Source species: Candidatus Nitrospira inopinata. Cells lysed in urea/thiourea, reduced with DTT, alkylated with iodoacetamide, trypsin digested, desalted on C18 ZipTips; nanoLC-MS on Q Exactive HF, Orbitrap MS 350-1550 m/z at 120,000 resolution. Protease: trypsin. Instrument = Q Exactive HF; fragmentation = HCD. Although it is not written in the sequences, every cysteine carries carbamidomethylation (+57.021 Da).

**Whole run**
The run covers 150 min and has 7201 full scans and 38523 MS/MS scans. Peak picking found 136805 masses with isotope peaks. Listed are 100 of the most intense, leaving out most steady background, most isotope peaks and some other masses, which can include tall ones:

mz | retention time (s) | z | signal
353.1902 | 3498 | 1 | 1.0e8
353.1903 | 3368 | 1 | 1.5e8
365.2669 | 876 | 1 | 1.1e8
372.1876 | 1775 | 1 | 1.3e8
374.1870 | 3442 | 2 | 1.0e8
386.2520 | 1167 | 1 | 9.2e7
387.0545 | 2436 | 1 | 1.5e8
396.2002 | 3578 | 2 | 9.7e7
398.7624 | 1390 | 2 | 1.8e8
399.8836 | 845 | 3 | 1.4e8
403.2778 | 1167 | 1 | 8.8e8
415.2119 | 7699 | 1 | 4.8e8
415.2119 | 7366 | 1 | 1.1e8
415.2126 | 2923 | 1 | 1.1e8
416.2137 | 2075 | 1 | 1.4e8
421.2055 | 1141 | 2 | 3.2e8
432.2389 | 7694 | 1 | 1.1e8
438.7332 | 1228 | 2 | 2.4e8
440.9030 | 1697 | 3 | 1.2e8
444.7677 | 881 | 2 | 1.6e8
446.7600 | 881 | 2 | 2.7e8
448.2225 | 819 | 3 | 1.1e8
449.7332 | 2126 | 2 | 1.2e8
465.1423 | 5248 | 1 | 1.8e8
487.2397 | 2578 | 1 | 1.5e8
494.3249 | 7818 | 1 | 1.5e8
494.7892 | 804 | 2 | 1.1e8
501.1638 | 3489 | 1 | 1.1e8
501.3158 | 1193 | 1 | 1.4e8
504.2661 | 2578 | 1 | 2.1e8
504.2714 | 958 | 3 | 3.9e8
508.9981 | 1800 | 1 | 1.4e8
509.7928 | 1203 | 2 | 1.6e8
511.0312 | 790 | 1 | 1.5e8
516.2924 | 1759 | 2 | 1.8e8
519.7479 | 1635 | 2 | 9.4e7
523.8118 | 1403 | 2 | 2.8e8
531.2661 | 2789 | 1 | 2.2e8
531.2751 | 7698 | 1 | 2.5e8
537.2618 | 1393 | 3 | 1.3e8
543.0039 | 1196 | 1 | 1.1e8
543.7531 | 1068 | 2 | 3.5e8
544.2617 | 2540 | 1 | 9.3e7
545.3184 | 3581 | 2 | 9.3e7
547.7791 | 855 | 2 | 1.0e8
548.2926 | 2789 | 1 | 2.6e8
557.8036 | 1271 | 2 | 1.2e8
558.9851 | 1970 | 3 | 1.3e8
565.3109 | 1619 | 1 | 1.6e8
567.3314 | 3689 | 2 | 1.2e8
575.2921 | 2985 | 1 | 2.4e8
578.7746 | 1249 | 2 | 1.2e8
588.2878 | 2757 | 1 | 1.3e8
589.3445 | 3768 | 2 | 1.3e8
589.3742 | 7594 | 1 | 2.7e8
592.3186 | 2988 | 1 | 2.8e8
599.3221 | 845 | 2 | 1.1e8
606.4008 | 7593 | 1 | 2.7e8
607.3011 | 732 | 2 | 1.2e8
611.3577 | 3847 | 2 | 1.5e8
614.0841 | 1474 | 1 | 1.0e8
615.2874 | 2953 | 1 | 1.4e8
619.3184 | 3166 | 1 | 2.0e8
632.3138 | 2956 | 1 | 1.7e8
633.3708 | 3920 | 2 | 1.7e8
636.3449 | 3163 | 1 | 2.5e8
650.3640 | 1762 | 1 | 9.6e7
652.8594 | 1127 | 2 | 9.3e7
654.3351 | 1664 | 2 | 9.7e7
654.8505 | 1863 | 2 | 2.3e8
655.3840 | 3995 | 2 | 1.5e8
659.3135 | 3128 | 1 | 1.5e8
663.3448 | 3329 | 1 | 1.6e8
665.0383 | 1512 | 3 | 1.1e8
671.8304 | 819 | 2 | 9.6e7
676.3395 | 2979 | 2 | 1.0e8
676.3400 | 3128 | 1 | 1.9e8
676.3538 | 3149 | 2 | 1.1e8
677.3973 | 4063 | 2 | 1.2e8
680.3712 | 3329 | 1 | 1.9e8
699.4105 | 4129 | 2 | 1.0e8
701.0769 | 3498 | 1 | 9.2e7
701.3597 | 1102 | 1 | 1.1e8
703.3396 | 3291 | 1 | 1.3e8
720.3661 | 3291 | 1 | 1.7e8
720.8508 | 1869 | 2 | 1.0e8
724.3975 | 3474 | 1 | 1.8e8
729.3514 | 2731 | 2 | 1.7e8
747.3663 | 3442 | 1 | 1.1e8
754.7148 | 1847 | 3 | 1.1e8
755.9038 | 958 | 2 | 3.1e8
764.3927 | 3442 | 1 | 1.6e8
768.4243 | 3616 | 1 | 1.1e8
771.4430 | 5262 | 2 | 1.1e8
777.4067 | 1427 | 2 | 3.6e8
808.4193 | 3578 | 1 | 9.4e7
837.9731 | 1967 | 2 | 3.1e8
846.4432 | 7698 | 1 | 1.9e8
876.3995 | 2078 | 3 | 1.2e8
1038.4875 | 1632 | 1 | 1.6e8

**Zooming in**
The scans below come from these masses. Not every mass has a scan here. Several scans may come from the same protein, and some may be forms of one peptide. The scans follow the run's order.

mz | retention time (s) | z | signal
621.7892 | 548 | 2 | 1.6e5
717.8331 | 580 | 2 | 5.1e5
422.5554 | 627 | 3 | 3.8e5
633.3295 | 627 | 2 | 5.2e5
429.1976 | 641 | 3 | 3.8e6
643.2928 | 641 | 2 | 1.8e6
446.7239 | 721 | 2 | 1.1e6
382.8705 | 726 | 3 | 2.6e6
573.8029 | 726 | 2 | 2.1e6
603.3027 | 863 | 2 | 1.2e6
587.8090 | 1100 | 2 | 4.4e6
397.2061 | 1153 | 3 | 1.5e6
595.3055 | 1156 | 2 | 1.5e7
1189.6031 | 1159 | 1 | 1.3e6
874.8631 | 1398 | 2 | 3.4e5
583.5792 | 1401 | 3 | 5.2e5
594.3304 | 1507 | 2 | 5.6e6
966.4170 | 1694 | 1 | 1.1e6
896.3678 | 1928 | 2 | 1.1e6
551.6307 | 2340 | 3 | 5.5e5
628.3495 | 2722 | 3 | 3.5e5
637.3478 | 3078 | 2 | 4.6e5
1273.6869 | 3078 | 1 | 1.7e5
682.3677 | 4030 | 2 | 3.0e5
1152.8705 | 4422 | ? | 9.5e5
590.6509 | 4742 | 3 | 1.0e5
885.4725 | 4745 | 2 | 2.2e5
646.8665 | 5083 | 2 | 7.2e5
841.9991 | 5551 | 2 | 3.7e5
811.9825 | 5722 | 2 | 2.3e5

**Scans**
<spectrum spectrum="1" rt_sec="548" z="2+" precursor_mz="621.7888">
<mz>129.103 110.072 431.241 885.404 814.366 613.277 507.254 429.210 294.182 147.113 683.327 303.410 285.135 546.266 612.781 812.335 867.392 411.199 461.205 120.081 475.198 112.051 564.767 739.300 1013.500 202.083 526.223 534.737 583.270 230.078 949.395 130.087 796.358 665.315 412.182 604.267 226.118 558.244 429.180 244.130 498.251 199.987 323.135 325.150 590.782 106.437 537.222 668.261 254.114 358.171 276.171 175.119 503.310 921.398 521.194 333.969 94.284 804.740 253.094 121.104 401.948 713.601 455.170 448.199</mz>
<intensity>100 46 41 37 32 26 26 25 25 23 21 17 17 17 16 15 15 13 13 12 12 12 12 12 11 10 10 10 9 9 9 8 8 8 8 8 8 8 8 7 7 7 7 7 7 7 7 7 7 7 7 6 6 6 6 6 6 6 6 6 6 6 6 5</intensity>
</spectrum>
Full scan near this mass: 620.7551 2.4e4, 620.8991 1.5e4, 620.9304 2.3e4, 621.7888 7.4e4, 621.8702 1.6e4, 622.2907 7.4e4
Peptide: NDKAMHDHFK - 0.99
From: Cytochrome c-554 (cycA, A0A0S4KP21, Candidatus Nitrospira)
Fragment ions: imm. H at 110.072; imm. F at 120.081; y_1-H2O at 129.103; y_1-NH3 at 130.087; y_1 at 147.113; a_2 at 202.083; b_2 at 230.078; internal-DK at 244.130; internal-HD at 253.094; y_2-H2O at 276.171; internal-HF at 285.135; y_2 at 294.182; b_3 at 358.171; b_4-H2O at 411.199; b_4-NH3 at 412.182; b_4 at 429.210; y_3 at 431.241; internal-AMHD at 455.170; b_8^2 at 475.198; y_8-H2O^2 at 498.251; y_8^2 at 507.254; internal-MHDH at 521.194; internal-HDHF at 537.222; y_4 at 546.266; y_9^2 at 564.767; prec-H2O^2 at 612.781; prec-NH3^2 at 613.277; y_5-H2O at 665.315; y_5 at 683.327; y_6-H2O at 796.358; b_7 at 812.335; y_6 at 814.366; y_7-H2O at 867.392; y_7 at 885.404; a_8 at 921.398; b_8 at 949.395; y_8 at 1013.500

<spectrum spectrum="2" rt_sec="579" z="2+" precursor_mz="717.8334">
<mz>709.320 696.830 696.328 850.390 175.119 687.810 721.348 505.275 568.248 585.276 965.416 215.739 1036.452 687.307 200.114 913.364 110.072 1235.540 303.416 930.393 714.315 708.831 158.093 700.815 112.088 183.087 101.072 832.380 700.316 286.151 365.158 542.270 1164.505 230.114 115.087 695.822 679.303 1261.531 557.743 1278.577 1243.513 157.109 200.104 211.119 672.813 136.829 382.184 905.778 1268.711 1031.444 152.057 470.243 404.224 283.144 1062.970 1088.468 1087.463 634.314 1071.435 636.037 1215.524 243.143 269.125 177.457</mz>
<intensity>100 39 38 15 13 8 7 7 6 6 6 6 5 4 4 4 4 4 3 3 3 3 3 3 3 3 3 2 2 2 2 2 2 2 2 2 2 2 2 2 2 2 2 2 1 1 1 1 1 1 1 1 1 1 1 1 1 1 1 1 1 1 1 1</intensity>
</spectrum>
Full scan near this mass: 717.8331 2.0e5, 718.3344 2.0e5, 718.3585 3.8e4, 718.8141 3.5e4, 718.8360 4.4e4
Peptide: (carb)-RAQADESETTQR - 0.85
From: Putative Proteasome, alpha subunit (NITINOP_1620, A0A0S4KQ80, Candidatus Nitrospira)
Fragment ions: imm. Q at 101.072; imm. R-NH3 at 112.088; y_1-H2O at 157.109; y_1-NH3 at 158.093; y_1 at 175.119; internal-AQ at 200.104; b_1 at 200.114; internal-TQ at 230.114; y_2-NH3 at 286.151; b_3-NH3 at 382.184; y_3 at 404.224; b_4 at 470.243; y_4 at 505.275; b_10-H2O^2 at 557.743; b_5-NH3 at 568.248; b_5 at 585.276; y_5 at 634.314; prec-H2O^2 at 708.831; prec-NH3^2 at 709.320; b_6 at 714.315; y_6 at 721.348; y_7-H2O at 832.380; y_7 at 850.390; b_8-NH3 at 913.364; b_8 at 930.393; y_8 at 965.416; b_9 at 1031.444; y_9 at 1036.452; y_10 at 1164.505; y_11 at 1235.540; b_11-NH3 at 1243.513

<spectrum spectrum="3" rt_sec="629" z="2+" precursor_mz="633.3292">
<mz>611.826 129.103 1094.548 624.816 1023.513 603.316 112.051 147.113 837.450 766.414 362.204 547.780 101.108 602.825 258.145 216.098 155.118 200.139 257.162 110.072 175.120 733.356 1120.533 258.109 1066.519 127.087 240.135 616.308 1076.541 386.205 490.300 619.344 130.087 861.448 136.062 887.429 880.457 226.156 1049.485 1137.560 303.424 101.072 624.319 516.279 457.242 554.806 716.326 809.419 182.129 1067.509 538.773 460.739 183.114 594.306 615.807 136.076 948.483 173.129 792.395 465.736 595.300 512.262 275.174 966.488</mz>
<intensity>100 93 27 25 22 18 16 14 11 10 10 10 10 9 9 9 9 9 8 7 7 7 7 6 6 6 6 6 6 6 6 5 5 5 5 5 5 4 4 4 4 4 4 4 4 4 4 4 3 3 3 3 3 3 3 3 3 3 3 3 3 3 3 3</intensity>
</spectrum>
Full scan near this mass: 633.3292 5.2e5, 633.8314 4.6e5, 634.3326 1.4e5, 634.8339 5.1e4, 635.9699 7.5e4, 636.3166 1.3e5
Peptide: KAGEAFEK(carb)SQK - 0.85
From: Cytochrome c-554 (cycA, A0A0S4KP21, Candidatus Nitrospira)
Fragment ions: imm. Q at 101.072; a_1 at 101.108; y_1-H2O at 129.103; y_1-NH3 at 130.087; y_1 at 147.113; b_2-H2O at 182.129; b_2-NH3 at 183.114; b_2 at 200.139; b_3-NH3 at 240.135; b_3 at 257.162; internal-AGE at 258.109; y_2-NH3 at 258.145; y_2 at 275.174; y_3 at 362.204; b_4 at 386.205; b_5 at 457.242; y_4-NH3 at 516.279; prec-H2O^2 at 624.319; prec-NH3^2 at 624.816; b_7-NH3 at 716.326; b_7 at 733.356; y_6-NH3 at 792.395; y_6 at 809.419; y_7 at 880.457; b_8-NH3 at 887.429; y_9-NH3 at 1049.485; y_9 at 1066.519; y_10-NH3 at 1120.533; y_10 at 1137.560

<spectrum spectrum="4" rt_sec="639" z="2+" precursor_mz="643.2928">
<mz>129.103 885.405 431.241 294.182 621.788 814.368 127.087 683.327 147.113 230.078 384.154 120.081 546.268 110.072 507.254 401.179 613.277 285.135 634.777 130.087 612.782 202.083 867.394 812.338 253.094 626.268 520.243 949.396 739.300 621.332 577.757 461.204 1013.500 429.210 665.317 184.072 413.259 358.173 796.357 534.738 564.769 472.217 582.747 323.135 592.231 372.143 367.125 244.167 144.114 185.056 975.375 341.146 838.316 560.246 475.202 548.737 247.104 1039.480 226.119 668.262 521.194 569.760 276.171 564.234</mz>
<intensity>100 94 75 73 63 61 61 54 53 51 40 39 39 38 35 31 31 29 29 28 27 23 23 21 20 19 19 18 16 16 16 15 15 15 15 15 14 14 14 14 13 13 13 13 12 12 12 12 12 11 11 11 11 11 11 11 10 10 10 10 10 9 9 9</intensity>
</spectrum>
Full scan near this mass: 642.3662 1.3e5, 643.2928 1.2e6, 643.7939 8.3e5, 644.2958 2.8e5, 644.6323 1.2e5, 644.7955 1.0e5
Against scan 1, the neutral mass is about 43.01 Da heavier. Shared peaks include scan 1's y_3, y_4, y_5, y_6, y_7, y_8, y_8^2 and y_9^2. Shifted by that mass: scan 1's b_3 to 401.179, b_4 to 472.217.
Peptide: (carb)-NDKAMHDHFK - 0.85
From: Cytochrome c-554 (cycA, A0A0S4KP21, Candidatus Nitrospira)
Fragment ions: imm. H at 110.072; imm. F at 120.081; y_1-H2O at 129.103; y_1-NH3 at 130.087; y_1 at 147.113; internal-HD at 253.094; y_2-H2O at 276.171; internal-HF at 285.135; y_2 at 294.182; b_3-NH3 at 384.154; b_3 at 401.179; y_3 at 431.241; b_4 at 472.217; y_8^2 at 507.254; internal-MHDH at 521.194; y_4 at 546.268; y_9^2 at 564.769; prec-NH3^2 at 634.777; y_5-H2O at 665.317; y_5 at 683.327; y_6-H2O at 796.357; y_6 at 814.368; b_7-NH3 at 838.316; y_7-H2O at 867.394; y_7 at 885.405; b_8-NH3 at 975.375; y_8 at 1013.500

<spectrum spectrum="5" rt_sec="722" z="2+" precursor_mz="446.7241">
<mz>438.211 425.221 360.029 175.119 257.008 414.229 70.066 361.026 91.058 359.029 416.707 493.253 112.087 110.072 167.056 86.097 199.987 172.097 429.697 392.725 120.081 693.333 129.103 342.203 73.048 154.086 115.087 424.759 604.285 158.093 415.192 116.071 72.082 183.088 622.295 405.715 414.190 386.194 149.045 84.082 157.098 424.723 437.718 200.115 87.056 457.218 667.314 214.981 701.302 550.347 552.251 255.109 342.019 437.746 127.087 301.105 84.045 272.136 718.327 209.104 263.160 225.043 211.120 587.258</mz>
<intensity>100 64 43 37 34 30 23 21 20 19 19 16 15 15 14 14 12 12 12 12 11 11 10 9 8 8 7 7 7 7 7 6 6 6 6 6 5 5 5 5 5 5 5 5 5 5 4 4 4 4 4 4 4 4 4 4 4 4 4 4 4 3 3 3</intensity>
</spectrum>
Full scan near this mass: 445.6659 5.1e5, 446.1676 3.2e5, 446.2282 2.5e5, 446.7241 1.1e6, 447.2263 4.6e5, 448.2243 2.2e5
Peptide: (carb)-RAEGFNR - 0.80
From: CRISPR-associated protein (Cas_Cmr3) (NITINOP_1044, A0A0S4KNJ0, Candidatus Nitrospira), if the peptide is right
Fragment ions: imm. E-H2O at 84.045; imm. N at 87.056; imm. R-NH3 at 112.087; imm. F at 120.081; y_1-NH3 at 158.093; y_1 at 175.119; b_1 at 200.115; y_2-NH3 at 272.136; prec-H2O^2 at 437.718; prec-NH3^2 at 438.211; b_4 at 457.218; y_4 at 493.253; b_5-NH3 at 587.258; b_5 at 604.285; y_5 at 622.295; y_6 at 693.333; b_6-NH3 at 701.302; b_6 at 718.327

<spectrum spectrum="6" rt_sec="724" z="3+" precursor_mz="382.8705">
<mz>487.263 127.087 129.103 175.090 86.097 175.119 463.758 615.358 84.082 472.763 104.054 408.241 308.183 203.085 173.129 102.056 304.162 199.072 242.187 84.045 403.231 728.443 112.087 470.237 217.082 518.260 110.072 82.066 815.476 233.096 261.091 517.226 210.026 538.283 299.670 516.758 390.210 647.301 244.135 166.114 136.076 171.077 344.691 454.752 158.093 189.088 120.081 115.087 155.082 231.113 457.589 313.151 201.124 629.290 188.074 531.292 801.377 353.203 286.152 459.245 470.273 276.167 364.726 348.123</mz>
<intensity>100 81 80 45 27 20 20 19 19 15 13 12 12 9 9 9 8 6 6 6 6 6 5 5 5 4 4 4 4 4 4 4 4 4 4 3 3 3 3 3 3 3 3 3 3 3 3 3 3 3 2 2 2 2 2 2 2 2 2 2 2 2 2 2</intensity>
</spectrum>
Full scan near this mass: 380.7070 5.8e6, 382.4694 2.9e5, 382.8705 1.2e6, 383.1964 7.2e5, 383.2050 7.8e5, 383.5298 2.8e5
Peptide: AMESLKPNTR - 0.99
From: Cytochrome c-554 (cycA, A0A0S4KP21, Candidatus Nitrospira)
Fragment ions: imm. E-H2O at 84.045; imm. K-NH3 at 84.082; imm. L/I at 86.097; imm. E at 102.056; imm. M at 104.054; imm. R-NH3 at 112.087; y_1-NH3 at 158.093; internal-SL-CO at 173.129; a_2 at 175.090; y_1 at 175.119; internal-ES-CO at 189.088; internal-ES-H2O at 199.072; internal-SL at 201.124; b_2 at 203.085; internal-ES at 217.082; internal-ME-CO at 233.096; internal-LK at 242.187; y_4^2 at 244.135; internal-ME at 261.091; y_2 at 276.167; y_5-NH3^2 at 299.670; y_5^2 at 308.183; internal-PNT at 313.151; internal-MES at 348.123; y_6^2 at 364.726; y_3 at 390.210; y_7^2 at 408.241; y_8-H2O^2 at 463.758; y_4-NH3 at 470.237; y_8^2 at 472.763; y_4 at 487.263; y_9^2 at 538.283; y_5 at 615.358; y_6 at 728.443; y_7 at 815.476

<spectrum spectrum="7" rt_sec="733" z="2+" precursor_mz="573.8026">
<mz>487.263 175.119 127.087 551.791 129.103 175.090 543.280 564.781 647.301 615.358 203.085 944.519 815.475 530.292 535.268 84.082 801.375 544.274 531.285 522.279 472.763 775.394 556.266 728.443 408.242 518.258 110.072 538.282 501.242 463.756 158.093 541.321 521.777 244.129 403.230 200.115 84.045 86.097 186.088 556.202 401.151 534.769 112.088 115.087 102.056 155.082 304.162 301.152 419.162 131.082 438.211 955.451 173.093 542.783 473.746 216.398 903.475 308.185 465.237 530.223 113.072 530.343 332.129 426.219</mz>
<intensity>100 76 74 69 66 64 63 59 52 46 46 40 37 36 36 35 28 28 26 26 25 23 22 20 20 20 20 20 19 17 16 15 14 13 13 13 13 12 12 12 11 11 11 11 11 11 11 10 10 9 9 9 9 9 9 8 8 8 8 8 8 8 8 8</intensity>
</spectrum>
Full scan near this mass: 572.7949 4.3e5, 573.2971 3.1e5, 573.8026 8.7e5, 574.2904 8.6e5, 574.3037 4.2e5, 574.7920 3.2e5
The same neutral mass as scan 6, at another charge and at about the same time. The peaks in common include that scan's y_4, y_5, y_5^2, y_6, y_7, y_7^2, y_8^2 and y_9^2.
Peptide: AMESLKPNTR - 0.99
From: Cytochrome c-554 (cycA, A0A0S4KP21, Candidatus Nitrospira)
Fragment ions: imm. E-H2O at 84.045; imm. K-NH3 at 84.082; imm. L/I at 86.097; imm. E at 102.056; imm. R-NH3 at 112.088; y_1-NH3 at 158.093; a_2 at 175.090; y_1 at 175.119; b_2 at 203.085; y_5^2 at 308.185; b_3 at 332.129; b_4-H2O at 401.151; y_7^2 at 408.242; b_4 at 419.162; y_8-H2O^2 at 463.756; y_8^2 at 472.763; y_4 at 487.263; y_9^2 at 538.282; y_5 at 615.358; y_6 at 728.443; y_7 at 815.475; y_8 at 944.519; b_9-NH3 at 955.451

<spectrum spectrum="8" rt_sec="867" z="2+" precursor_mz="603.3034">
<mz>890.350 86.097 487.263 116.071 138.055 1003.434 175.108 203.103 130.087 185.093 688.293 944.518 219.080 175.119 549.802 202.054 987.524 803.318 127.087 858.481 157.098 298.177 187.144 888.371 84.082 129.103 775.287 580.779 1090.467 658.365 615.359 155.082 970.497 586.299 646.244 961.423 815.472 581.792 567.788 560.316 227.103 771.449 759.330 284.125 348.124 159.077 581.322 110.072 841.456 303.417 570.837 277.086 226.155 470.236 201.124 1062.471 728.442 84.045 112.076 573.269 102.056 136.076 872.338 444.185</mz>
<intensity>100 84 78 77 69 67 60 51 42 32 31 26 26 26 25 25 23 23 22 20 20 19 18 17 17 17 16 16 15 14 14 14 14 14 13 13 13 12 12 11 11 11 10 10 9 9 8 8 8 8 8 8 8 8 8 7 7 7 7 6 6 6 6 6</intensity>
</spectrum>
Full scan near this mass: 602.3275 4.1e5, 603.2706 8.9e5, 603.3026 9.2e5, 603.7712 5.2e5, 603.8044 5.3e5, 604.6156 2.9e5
Relative to scan 7, the neutral mass is about 59.00 Da heavier. Recurring here: scan 7's y_1 and y_4. Shifted by that mass, divided by the ion's charge: that scan's y_9^2 to 567.788.
Peptide: AM(ox)ESLK(carb)PNTR - 0.80
From: Cytochrome c-554 (cycA, A0A0S4KP21, Candidatus Nitrospira), if the peptide is right
Fragment ions: imm. E-H2O at 84.045; imm. L/I at 86.097; imm. E at 102.056; b_2-CH4SO at 155.082; y_1 at 175.119; b_2 at 219.080; b_3-CH4SO at 284.125; b_3 at 348.124; y_4-NH3 at 470.236; y_4 at 487.263; y_9^2 at 567.788; y_5 at 658.365; y_6 at 771.449; y_7-NH3 at 841.456; y_7 at 858.481; y_8-NH3 at 970.497; y_8 at 987.524

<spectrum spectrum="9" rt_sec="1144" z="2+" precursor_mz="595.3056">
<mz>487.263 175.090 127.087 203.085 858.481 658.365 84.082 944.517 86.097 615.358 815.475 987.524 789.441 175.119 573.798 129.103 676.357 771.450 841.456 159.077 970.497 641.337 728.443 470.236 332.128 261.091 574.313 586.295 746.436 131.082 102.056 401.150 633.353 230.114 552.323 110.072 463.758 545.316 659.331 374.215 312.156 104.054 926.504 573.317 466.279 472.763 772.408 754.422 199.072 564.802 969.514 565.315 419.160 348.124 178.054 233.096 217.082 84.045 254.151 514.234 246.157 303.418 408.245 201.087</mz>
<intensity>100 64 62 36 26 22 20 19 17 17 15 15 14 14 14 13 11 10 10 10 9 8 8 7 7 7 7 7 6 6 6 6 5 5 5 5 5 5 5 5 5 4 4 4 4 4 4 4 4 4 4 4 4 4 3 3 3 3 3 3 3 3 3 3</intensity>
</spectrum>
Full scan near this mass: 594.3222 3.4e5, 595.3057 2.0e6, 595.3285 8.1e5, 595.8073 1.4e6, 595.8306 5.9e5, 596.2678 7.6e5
Relative to scan 7, this peptide measures about 43.01 Da heavier. Recurring here: scan 7's b_2, b_3, b_4, y_1 and y_4. Moved by the same mass: that scan's y_5 to 658.365, y_6 to 771.450, y_7 to 858.481, y_8 to 987.524.
Peptide: AMESLK(carb)PNTR - 0.90
From: Cytochrome c-554 (cycA, A0A0S4KP21, Candidatus Nitrospira)
Fragment ions: imm. E-H2O at 84.045; imm. L/I at 86.097; imm. E at 102.056; imm. M at 104.054; a_2 at 175.090; y_1 at 175.119; internal-ES-H2O at 199.072; b_2 at 203.085; internal-ES at 217.082; internal-ME-CO at 233.096; internal-ME at 261.091; b_3 at 332.128; internal-MES at 348.124; b_4-H2O at 401.150; b_4 at 419.160; y_4-NH3 at 470.236; y_4 at 487.263; b_5-H2O at 514.234; prec-H2O^2 at 586.295; y_5-NH3 at 641.337; y_5 at 658.365; y_6-NH3 at 754.422; y_6 at 771.450; y_7-NH3 at 841.456; y_7 at 858.481; y_8-H2O at 969.514; y_8-NH3 at 970.497; y_8 at 987.524

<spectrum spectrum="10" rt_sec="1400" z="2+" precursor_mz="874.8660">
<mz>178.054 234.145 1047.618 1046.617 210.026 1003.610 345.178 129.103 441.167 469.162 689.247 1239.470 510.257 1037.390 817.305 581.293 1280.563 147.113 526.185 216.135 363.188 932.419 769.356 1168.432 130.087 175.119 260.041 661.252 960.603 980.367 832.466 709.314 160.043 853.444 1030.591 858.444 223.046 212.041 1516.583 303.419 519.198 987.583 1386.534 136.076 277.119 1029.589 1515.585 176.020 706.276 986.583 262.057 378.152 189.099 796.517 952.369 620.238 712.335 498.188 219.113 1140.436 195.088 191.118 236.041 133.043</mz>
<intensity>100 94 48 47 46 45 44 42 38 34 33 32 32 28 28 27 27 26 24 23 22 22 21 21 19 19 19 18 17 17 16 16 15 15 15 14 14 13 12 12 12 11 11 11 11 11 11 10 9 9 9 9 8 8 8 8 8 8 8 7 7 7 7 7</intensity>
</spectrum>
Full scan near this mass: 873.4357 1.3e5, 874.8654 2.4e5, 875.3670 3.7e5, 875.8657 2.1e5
Peptide: GGGCHGYQYGMAFESK - 0.99
From: Iron-sulfur cluster insertion protein ErpA 2 (erpA, A0A0S4KQB0, Candidatus Nitrospira)
Fragment ions: y_1-H2O at 129.103; y_1-NH3 at 130.087; imm. C(cam) at 133.043; imm. Y at 136.076; y_1 at 147.113; internal-AF-CO at 191.118; internal-HG at 195.088; y_2-H2O at 216.135; internal-AF at 219.113; y_2 at 234.145; internal-FE at 277.119; y_3-H2O at 345.178; y_3 at 363.188; a_5 at 441.167; b_5 at 469.162; a_6 at 498.188; y_4 at 510.257; b_10^2 at 519.198; b_6 at 526.185; y_5 at 581.293; b_12^2 at 620.238; a_7 at 661.252; b_7 at 689.247; y_12^2 at 709.314; y_6 at 712.335; y_7 at 769.356; b_8 at 817.305; y_8 at 932.419; a_9 at 952.369; b_9 at 980.367; b_10 at 1037.390; a_11 at 1140.436; b_11 at 1168.432; b_12 at 1239.470; y_11 at 1280.563; b_13 at 1386.534; b_14 at 1515.585; b_14+i at 1516.583

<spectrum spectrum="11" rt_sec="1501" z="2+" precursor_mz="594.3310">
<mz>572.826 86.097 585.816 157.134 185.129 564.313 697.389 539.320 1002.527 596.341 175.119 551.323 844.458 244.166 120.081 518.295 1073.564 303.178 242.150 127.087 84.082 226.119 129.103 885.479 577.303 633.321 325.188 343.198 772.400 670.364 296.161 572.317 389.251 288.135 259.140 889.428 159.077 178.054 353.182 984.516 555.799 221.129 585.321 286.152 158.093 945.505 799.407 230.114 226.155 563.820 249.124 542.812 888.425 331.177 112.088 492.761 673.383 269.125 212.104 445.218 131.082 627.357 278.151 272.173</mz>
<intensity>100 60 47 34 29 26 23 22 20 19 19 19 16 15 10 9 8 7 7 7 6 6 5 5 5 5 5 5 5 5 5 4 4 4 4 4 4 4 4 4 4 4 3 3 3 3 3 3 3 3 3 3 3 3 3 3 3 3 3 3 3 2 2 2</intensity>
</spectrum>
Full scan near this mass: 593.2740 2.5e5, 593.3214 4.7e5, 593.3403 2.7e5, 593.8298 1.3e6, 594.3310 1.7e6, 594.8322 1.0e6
Peptide: LAGTFTGPPTPK via the M+1 peak - 0.99
From: Cytochrome c-554 (cycA, A0A0S4KP21, Candidatus Nitrospira)
Fragment ions: imm. K-NH3 at 84.082; imm. L/I at 86.097; imm. F at 120.081; y_1-H2O at 129.103; internal-GT-CO at 131.082; a_2 at 157.134; internal-GT at 159.077; b_2 at 185.129; internal-AGT-H2O at 212.104; internal-TF-CO at 221.129; y_2-H2O at 226.155; internal-AGT at 230.114; b_3 at 242.150; y_2 at 244.166; internal-TF at 249.124; internal-PPT-H2O at 278.151; internal-PPT at 296.161; b_4-H2O at 325.188; b_4 at 343.198; internal-TGPP at 353.182; y_10-H2O^2 at 492.761; y_5 at 539.320; y_6 at 596.341; y_7 at 697.389; y_8 at 844.458; y_9 at 945.505; y_10-H2O at 984.516; y_10 at 1002.527; y_11 at 1073.564

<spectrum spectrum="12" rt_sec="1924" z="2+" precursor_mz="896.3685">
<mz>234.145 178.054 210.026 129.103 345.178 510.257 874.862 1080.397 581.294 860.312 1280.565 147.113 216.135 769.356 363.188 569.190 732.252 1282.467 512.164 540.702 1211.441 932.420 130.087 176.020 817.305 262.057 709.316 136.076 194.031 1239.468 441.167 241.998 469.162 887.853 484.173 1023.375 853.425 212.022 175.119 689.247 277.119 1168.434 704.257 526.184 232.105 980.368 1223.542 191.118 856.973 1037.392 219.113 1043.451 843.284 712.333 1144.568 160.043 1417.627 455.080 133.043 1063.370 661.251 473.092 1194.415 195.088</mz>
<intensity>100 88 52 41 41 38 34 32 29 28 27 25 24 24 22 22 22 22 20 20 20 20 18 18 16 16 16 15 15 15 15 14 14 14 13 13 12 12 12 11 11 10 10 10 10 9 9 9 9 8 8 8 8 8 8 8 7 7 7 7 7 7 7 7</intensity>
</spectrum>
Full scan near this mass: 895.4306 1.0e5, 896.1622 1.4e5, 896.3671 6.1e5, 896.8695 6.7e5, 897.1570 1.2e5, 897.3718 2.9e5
Compared with scan 10, this peptide measures about 43.01 Da heavier. Recurring here: that scan's y_3, y_4, y_5, y_6, y_7, y_8, y_11 and y_12^2. Moved by the same mass: that scan's b_5 to 512.164, b_6 to 569.190, b_7 to 732.252, b_8 to 860.312, b_9 to 1023.375.
Peptide: (carb)-GGGCHGYQYGMAFESK - 0.80
From: Iron-sulfur cluster insertion protein ErpA 2 (erpA, A0A0S4KQB0, Candidatus Nitrospira), if the peptide is right
Fragment ions: y_1-H2O at 129.103; y_1-NH3 at 130.087; imm. C(cam) at 133.043; imm. Y at 136.076; y_1 at 147.113; internal-AF-CO at 191.118; internal-HG at 195.088; y_2-H2O at 216.135; internal-AF at 219.113; y_2 at 234.145; internal-FE at 277.119; y_3-H2O at 345.178; y_3 at 363.188; a_5 at 484.173; y_4 at 510.257; b_5 at 512.164; b_10^2 at 540.702; b_6 at 569.190; y_5 at 581.294; a_7 at 704.257; y_12^2 at 709.316; y_6 at 712.333; b_7 at 732.252; y_7 at 769.356; b_8-NH3 at 843.284; b_8 at 860.312; prec-NH3^2 at 887.853; y_8 at 932.420; b_9 at 1023.375; y_9-NH3 at 1043.451; b_10-NH3 at 1063.370; b_10 at 1080.397; b_11-NH3 at 1194.415; b_11 at 1211.441; y_10 at 1223.542; y_11 at 1280.565; b_12 at 1282.467; y_12 at 1417.627

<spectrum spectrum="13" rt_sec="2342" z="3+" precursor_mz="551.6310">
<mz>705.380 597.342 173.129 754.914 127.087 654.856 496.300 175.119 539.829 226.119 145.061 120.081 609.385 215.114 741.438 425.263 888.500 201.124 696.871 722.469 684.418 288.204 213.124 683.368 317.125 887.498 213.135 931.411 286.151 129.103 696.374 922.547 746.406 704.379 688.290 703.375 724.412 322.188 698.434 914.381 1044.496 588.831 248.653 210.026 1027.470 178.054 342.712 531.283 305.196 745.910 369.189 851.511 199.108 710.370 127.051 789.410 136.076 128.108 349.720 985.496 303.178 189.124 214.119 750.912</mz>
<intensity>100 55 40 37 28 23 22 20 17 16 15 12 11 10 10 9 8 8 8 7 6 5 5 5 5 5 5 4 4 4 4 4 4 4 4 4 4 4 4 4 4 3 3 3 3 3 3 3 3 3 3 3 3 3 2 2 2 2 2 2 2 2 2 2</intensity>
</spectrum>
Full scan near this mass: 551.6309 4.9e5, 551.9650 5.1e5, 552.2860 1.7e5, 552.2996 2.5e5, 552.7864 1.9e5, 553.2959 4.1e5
Peptide: (carb)-TVTDDRAELLAHLR - 0.90
From: Putative Proteasome, alpha subunit (NITINOP_1620, A0A0S4KQ80, Candidatus Nitrospira)
Fragment ions: b_1 at 145.061; internal-VT-CO at 173.129; y_1 at 175.119; internal-VT at 201.124; y_3^2 at 213.135; b_2-H2O at 226.119; y_4^2 at 248.653; y_2 at 288.204; y_5^2 at 305.196; internal-LAH at 322.188; y_3 at 425.263; y_4 at 496.300; y_9^2 at 539.829; y_10-NH3^2 at 588.831; y_10^2 at 597.342; y_5 at 609.385; y_11^2 at 654.856; y_12-H2O^2 at 696.374; y_12-NH3^2 at 696.871; y_12^2 at 705.380; y_6 at 722.469; y_13-H2O^2 at 745.910; y_13-NH3^2 at 746.406; y_13^2 at 754.914; y_7 at 851.511; b_8-NH3 at 914.381; y_8 at 922.547; b_8 at 931.411; b_9-NH3 at 1027.470; b_9 at 1044.496

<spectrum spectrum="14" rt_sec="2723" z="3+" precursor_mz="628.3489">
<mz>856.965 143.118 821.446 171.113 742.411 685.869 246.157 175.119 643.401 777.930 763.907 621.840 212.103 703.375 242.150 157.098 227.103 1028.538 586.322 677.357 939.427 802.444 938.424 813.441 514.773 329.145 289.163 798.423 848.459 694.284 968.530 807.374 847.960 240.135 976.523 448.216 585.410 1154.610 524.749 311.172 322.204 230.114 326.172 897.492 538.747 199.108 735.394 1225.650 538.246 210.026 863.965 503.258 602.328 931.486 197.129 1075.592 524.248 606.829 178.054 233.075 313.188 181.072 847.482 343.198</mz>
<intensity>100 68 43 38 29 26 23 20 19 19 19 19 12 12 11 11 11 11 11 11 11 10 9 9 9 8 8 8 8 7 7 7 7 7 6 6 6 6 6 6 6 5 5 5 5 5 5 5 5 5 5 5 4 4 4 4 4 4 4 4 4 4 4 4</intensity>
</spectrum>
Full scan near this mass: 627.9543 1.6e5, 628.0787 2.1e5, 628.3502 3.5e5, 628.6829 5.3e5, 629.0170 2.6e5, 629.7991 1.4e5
Peptide: AVASALQAWAVGDLAQRR - 0.99
From: Putative Proteasome, alpha subunit (NITINOP_1620, A0A0S4KQ80, Candidatus Nitrospira)
Fragment ions: a_2 at 143.118; internal-VG at 157.098; b_2 at 171.113; y_1 at 175.119; internal-ASA-H2O at 212.103; internal-ASA at 230.114; b_3 at 242.150; b_4-H2O at 311.172; internal-ALQ at 313.188; y_5^2 at 322.204; internal-ASAL at 343.198; y_10^2 at 586.322; y_11^2 at 621.840; y_5 at 643.401; y_12-NH3^2 at 677.357; y_12^2 at 685.869; y_13^2 at 742.411; y_14^2 at 777.930; y_7-NH3 at 798.423; y_15^2 at 821.446; y_16-H2O^2 at 847.960; y_16-NH3^2 at 848.459; y_16^2 at 856.965; y_8-NH3 at 897.492; y_9-NH3 at 968.530; y_10-NH3 at 1154.610; y_11-NH3 at 1225.650

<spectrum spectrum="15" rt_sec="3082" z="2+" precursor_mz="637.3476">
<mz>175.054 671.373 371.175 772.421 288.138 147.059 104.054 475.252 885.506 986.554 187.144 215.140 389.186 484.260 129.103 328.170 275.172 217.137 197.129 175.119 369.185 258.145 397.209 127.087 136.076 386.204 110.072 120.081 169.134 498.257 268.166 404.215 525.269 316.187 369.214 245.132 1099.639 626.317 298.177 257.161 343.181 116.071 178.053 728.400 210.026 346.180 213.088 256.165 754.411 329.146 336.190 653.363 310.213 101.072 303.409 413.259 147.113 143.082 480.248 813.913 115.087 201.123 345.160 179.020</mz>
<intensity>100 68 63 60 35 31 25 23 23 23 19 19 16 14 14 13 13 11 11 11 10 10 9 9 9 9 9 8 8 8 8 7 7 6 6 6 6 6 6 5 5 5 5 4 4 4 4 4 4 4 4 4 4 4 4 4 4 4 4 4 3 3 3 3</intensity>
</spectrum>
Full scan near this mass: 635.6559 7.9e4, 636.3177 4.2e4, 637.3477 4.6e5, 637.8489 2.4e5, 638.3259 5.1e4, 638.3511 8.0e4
Peptide: (carb)-MLTITPVAEQK - 0.90
From: Iron-sulfur cluster insertion protein ErpA 2 (erpA, A0A0S4KQB0, Candidatus Nitrospira)
Fragment ions: imm. Q at 101.072; imm. M at 104.054; y_1-H2O at 129.103; a_1 at 147.059; y_1 at 147.113; internal-PV-CO at 169.134; b_1 at 175.054; internal-LT-CO at 187.144; internal-PV at 197.129; internal-LT at 215.140; y_2-H2O at 257.161; y_2-NH3 at 258.145; internal-PVA at 268.166; y_2 at 275.172; b_2 at 288.138; internal-TPV at 298.177; internal-TIT at 316.187; internal-AEQ at 329.146; y_6^2 at 336.190; internal-TPVA at 369.214; b_3-H2O at 371.175; y_3-H2O at 386.204; b_3 at 389.186; internal-PVAE at 397.209; y_3 at 404.215; y_4 at 475.252; b_4-H2O at 484.260; internal-PVAEQ at 525.269; y_6-H2O at 653.363; y_6 at 671.373; y_7-H2O at 754.411; y_7 at 772.421; y_8 at 885.506; y_9 at 986.554; y_10 at 1099.639

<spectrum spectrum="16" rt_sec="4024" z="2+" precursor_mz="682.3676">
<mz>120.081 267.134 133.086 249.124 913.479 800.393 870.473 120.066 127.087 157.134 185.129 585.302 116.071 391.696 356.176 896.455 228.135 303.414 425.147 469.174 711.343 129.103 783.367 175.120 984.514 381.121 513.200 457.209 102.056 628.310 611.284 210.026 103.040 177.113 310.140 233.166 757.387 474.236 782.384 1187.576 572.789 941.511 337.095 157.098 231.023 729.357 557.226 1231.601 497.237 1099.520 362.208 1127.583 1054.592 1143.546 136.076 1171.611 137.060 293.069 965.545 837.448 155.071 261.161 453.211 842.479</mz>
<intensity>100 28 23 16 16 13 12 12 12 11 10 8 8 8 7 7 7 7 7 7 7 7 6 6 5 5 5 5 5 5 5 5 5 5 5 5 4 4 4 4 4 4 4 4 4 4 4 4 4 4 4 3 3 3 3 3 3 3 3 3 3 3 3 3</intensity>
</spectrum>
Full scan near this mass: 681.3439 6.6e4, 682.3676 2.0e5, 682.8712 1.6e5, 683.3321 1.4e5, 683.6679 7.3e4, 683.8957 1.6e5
Peptide: LAPPDFK(carb)TALFT - 0.85
From: Putative Proteasome, alpha subunit (NITINOP_1620, A0A0S4KQ80, Candidatus Nitrospira)
Fragment ions: y_1-H2O at 102.056; y_1 at 120.066; imm. F at 120.081; a_2 at 157.134; b_2 at 185.129; internal-LF-CO at 233.166; y_2-H2O at 249.124; internal-LF at 261.161; y_2 at 267.134; internal-PPD at 310.140; y_6^2 at 362.208; internal-PPDF at 457.209; internal-PPDFK(carb) at 628.310; internal-PPDFK(carb)T at 729.357; y_7 at 870.473; b_8-NH3 at 896.455; b_8 at 913.479; b_9 at 984.514

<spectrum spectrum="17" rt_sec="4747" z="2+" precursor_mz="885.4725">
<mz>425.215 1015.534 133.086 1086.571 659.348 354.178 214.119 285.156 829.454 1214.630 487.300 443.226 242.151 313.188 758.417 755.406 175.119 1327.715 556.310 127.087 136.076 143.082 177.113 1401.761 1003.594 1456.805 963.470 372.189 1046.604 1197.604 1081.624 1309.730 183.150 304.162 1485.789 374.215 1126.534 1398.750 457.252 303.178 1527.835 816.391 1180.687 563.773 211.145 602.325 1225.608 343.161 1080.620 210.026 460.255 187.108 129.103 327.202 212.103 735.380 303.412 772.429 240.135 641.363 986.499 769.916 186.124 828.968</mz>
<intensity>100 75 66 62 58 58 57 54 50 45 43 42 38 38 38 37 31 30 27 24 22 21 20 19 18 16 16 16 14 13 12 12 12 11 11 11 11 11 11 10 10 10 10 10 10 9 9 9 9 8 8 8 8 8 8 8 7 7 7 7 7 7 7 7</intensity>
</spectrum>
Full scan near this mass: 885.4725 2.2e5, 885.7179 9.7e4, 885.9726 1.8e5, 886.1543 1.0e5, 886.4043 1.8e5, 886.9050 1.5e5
Peptide: (carb)-AVASALQAWAVGDLAQR - 0.90
From: Putative Proteasome, alpha subunit (NITINOP_1620, A0A0S4KQ80, Candidatus Nitrospira)
Fragment ions: y_1 at 175.119; a_2 at 186.124; b_2 at 214.119; internal-LQ at 242.151; b_3 at 285.156; y_2 at 303.178; internal-ALQ at 313.188; internal-AVGD at 343.161; b_4-H2O at 354.178; b_4 at 372.189; y_3 at 374.215; b_5-H2O at 425.215; b_5 at 443.226; y_4 at 487.300; b_6 at 556.310; y_5 at 602.325; y_6 at 659.348; b_8 at 755.406; y_7 at 758.417; y_15-H2O^2 at 769.916; y_8 at 829.454; y_9 at 1015.534; y_10 at 1086.571; y_11-NH3 at 1197.604; y_11 at 1214.630; y_12 at 1327.715; y_13 at 1398.750; y_14 at 1485.789

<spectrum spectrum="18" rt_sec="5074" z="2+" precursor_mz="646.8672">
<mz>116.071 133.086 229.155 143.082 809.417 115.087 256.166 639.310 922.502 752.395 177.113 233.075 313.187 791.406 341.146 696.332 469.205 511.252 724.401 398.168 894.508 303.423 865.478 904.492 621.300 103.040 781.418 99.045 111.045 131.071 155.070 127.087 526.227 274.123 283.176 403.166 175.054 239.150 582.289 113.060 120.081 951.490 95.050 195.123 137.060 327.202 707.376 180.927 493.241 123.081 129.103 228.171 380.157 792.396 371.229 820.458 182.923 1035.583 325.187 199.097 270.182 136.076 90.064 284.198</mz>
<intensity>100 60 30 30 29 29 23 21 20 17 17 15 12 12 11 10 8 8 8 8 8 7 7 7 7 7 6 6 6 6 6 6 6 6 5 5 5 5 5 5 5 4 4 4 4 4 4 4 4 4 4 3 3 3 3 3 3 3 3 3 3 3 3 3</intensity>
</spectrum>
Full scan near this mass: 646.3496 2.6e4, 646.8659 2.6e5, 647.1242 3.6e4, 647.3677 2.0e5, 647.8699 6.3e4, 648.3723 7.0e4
Peptide: unidentified

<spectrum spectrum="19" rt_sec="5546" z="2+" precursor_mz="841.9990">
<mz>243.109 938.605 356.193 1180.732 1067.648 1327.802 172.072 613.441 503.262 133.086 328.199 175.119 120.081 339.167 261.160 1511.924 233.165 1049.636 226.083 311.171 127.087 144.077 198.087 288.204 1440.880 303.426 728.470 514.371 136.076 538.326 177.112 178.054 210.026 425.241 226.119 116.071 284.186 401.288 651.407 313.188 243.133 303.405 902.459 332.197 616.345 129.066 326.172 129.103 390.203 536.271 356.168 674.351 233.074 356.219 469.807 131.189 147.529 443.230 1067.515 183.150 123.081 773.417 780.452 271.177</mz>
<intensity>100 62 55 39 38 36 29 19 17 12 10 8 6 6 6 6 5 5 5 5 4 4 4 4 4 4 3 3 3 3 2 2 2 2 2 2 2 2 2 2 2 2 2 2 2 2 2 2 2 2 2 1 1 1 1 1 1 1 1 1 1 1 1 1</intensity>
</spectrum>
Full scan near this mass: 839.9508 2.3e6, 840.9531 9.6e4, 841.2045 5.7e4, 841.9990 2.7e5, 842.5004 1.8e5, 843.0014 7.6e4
Peptide: (carb)-QALFIEPLDVLILR - 0.90
From: CRISPR-associated protein (Cas_Cmr3) (NITINOP_1044, A0A0S4KNJ0, Candidatus Nitrospira)
Fragment ions: imm. F at 120.081; a_1 at 144.077; b_1 at 172.072; y_1 at 175.119; b_2-NH3 at 226.083; internal-LF-CO at 233.165; b_2 at 243.109; internal-IE at 243.133; internal-LF at 261.160; y_2-NH3 at 271.177; y_2 at 288.204; internal-PLD at 326.172; a_3 at 328.199; internal-ALF at 332.197; b_3-NH3 at 339.167; b_3 at 356.193; internal-FIE at 390.203; y_3 at 401.288; internal-PLDV at 425.241; y_8^2 at 469.807; b_4 at 503.262; y_4 at 514.371; internal-PLDVL at 538.326; y_5 at 613.441; b_5 at 616.345; internal-PLDVLI at 651.407; y_6 at 728.470; y_8 at 938.605; y_9-H2O at 1049.636; y_9 at 1067.648; y_10 at 1180.732; y_11 at 1327.802; y_12 at 1440.880; y_13 at 1511.924

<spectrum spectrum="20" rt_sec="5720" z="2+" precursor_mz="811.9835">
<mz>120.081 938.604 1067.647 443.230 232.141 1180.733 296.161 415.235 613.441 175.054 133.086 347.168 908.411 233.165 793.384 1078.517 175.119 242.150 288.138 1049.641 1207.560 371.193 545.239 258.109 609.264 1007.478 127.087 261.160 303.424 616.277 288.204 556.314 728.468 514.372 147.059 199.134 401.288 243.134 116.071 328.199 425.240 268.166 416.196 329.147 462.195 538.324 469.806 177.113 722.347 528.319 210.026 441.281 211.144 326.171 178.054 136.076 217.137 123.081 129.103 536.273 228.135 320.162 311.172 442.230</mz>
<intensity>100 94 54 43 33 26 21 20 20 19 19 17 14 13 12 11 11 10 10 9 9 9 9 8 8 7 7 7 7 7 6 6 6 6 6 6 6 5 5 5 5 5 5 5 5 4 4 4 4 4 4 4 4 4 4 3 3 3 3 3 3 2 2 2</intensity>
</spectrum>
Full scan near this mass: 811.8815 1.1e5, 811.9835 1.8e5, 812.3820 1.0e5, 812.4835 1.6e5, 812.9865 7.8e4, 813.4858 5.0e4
Against scan 19, the neutral mass is about 60.03 Da lighter. Shared peaks include scan 19's y_3, y_4, y_5, y_6, y_8, y_8^2, y_9 and y_10. Shifted by that mass: that scan's b_3 to 296.161, b_4 to 443.230, b_5 to 556.314.
Peptide: (pyro)-QALFIEPLDVLILR - 0.99
From: CRISPR-associated protein (Cas_Cmr3) (NITINOP_1044, A0A0S4KNJ0, Candidatus Nitrospira)
Fragment ions: imm. F at 120.081; y_1 at 175.119; internal-PL at 211.144; internal-LF-CO at 233.165; internal-IE at 243.134; internal-LF at 261.160; a_3 at 268.166; y_2 at 288.204; b_3 at 296.161; internal-PLD at 326.171; y_3 at 401.288; a_4 at 415.235; internal-PLDV at 425.240; b_4 at 443.230; y_8^2 at 469.806; y_4 at 514.372; a_5 at 528.319; internal-PLDVL at 538.324; b_5 at 556.314; y_5 at 613.441; y_6 at 728.468; y_8 at 938.604; y_9-H2O at 1049.641; y_9 at 1067.647; y_10 at 1180.733

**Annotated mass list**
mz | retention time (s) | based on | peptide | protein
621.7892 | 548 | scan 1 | NDKAMHDHFK | cycA
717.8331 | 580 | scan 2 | (carb)-RAQADESETTQR | Putative Proteasome, alpha subunit (A0A0S4KQ80)
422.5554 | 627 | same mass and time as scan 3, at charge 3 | KAGEAFEK(carb)SQK | cycA
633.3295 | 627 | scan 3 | KAGEAFEK(carb)SQK | cycA
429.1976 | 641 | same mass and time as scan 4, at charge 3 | (carb)-NDKAMHDHFK | cycA
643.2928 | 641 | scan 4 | (carb)-NDKAMHDHFK | cycA
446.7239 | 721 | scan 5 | (carb)-RAEGFNR (uncertain) | CRISPR-associated protein (Cas_Cmr3) (A0A0S4KNJ0), if the peptide is right
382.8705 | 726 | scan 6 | AMESLKPNTR | cycA
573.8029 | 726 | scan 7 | AMESLKPNTR | cycA
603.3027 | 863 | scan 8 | AM(ox)ESLK(carb)PNTR (uncertain) | cycA, if the peptide is right
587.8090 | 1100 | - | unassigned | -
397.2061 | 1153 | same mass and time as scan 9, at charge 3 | AMESLK(carb)PNTR | cycA
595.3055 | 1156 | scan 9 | AMESLK(carb)PNTR | cycA
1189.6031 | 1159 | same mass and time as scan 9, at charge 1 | AMESLK(carb)PNTR | cycA
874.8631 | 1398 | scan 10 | GGGCHGYQYGMAFESK | erpA
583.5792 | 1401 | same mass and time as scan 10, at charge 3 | GGGCHGYQYGMAFESK | erpA
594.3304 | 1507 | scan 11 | LAGTFTGPPTPK via the M+1 peak | cycA
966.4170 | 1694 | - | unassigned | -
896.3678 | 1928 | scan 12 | (carb)-GGGCHGYQYGMAFESK (uncertain) | erpA, if the peptide is right
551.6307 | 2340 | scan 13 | (carb)-TVTDDRAELLAHLR | Putative Proteasome, alpha subunit (A0A0S4KQ80)
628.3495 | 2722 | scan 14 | AVASALQAWAVGDLAQRR | Putative Proteasome, alpha subunit (A0A0S4KQ80)
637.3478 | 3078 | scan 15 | (carb)-MLTITPVAEQK | erpA
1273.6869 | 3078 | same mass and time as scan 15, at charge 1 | (carb)-MLTITPVAEQK | erpA
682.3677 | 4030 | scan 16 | LAPPDFK(carb)TALFT | Putative Proteasome, alpha subunit (A0A0S4KQ80)
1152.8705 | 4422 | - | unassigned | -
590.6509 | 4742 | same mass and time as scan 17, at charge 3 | (carb)-AVASALQAWAVGDLAQR | Putative Proteasome, alpha subunit (A0A0S4KQ80)
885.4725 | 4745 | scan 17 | (carb)-AVASALQAWAVGDLAQR | Putative Proteasome, alpha subunit (A0A0S4KQ80)
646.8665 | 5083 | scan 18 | unassigned | -
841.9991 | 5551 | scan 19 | (carb)-QALFIEPLDVLILR | CRISPR-associated protein (Cas_Cmr3) (A0A0S4KNJ0)
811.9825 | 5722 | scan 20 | (pyro)-QALFIEPLDVLILR | CRISPR-associated protein (Cas_Cmr3) (A0A0S4KNJ0)

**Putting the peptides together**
- Scans 1, 3, 4, 6, 7, 9 and 11: 4 peptides of Cytochrome c-554 (cycA, A0A0S4KP21, Candidatus Nitrospira). These scans cover residues 53-62, 127-137 and 197-218 of its 239 residues. Scan 8 may belong here too.
- Scans 2, 13, 14, 16 and 17: 5 peptides of Putative Proteasome, alpha subunit (NITINOP_1620, A0A0S4KQ80, Candidatus Nitrospira). These scans cover residues 180-222 and 256-267 of its 267 residues.
- Scans 10 and 15: 2 peptides of Iron-sulfur cluster insertion protein ErpA 2 (erpA, A0A0S4KQB0, Candidatus Nitrospira). These scans cover residues 1-11 and 31-46 of its 106 residues. Scan 12 may belong here too.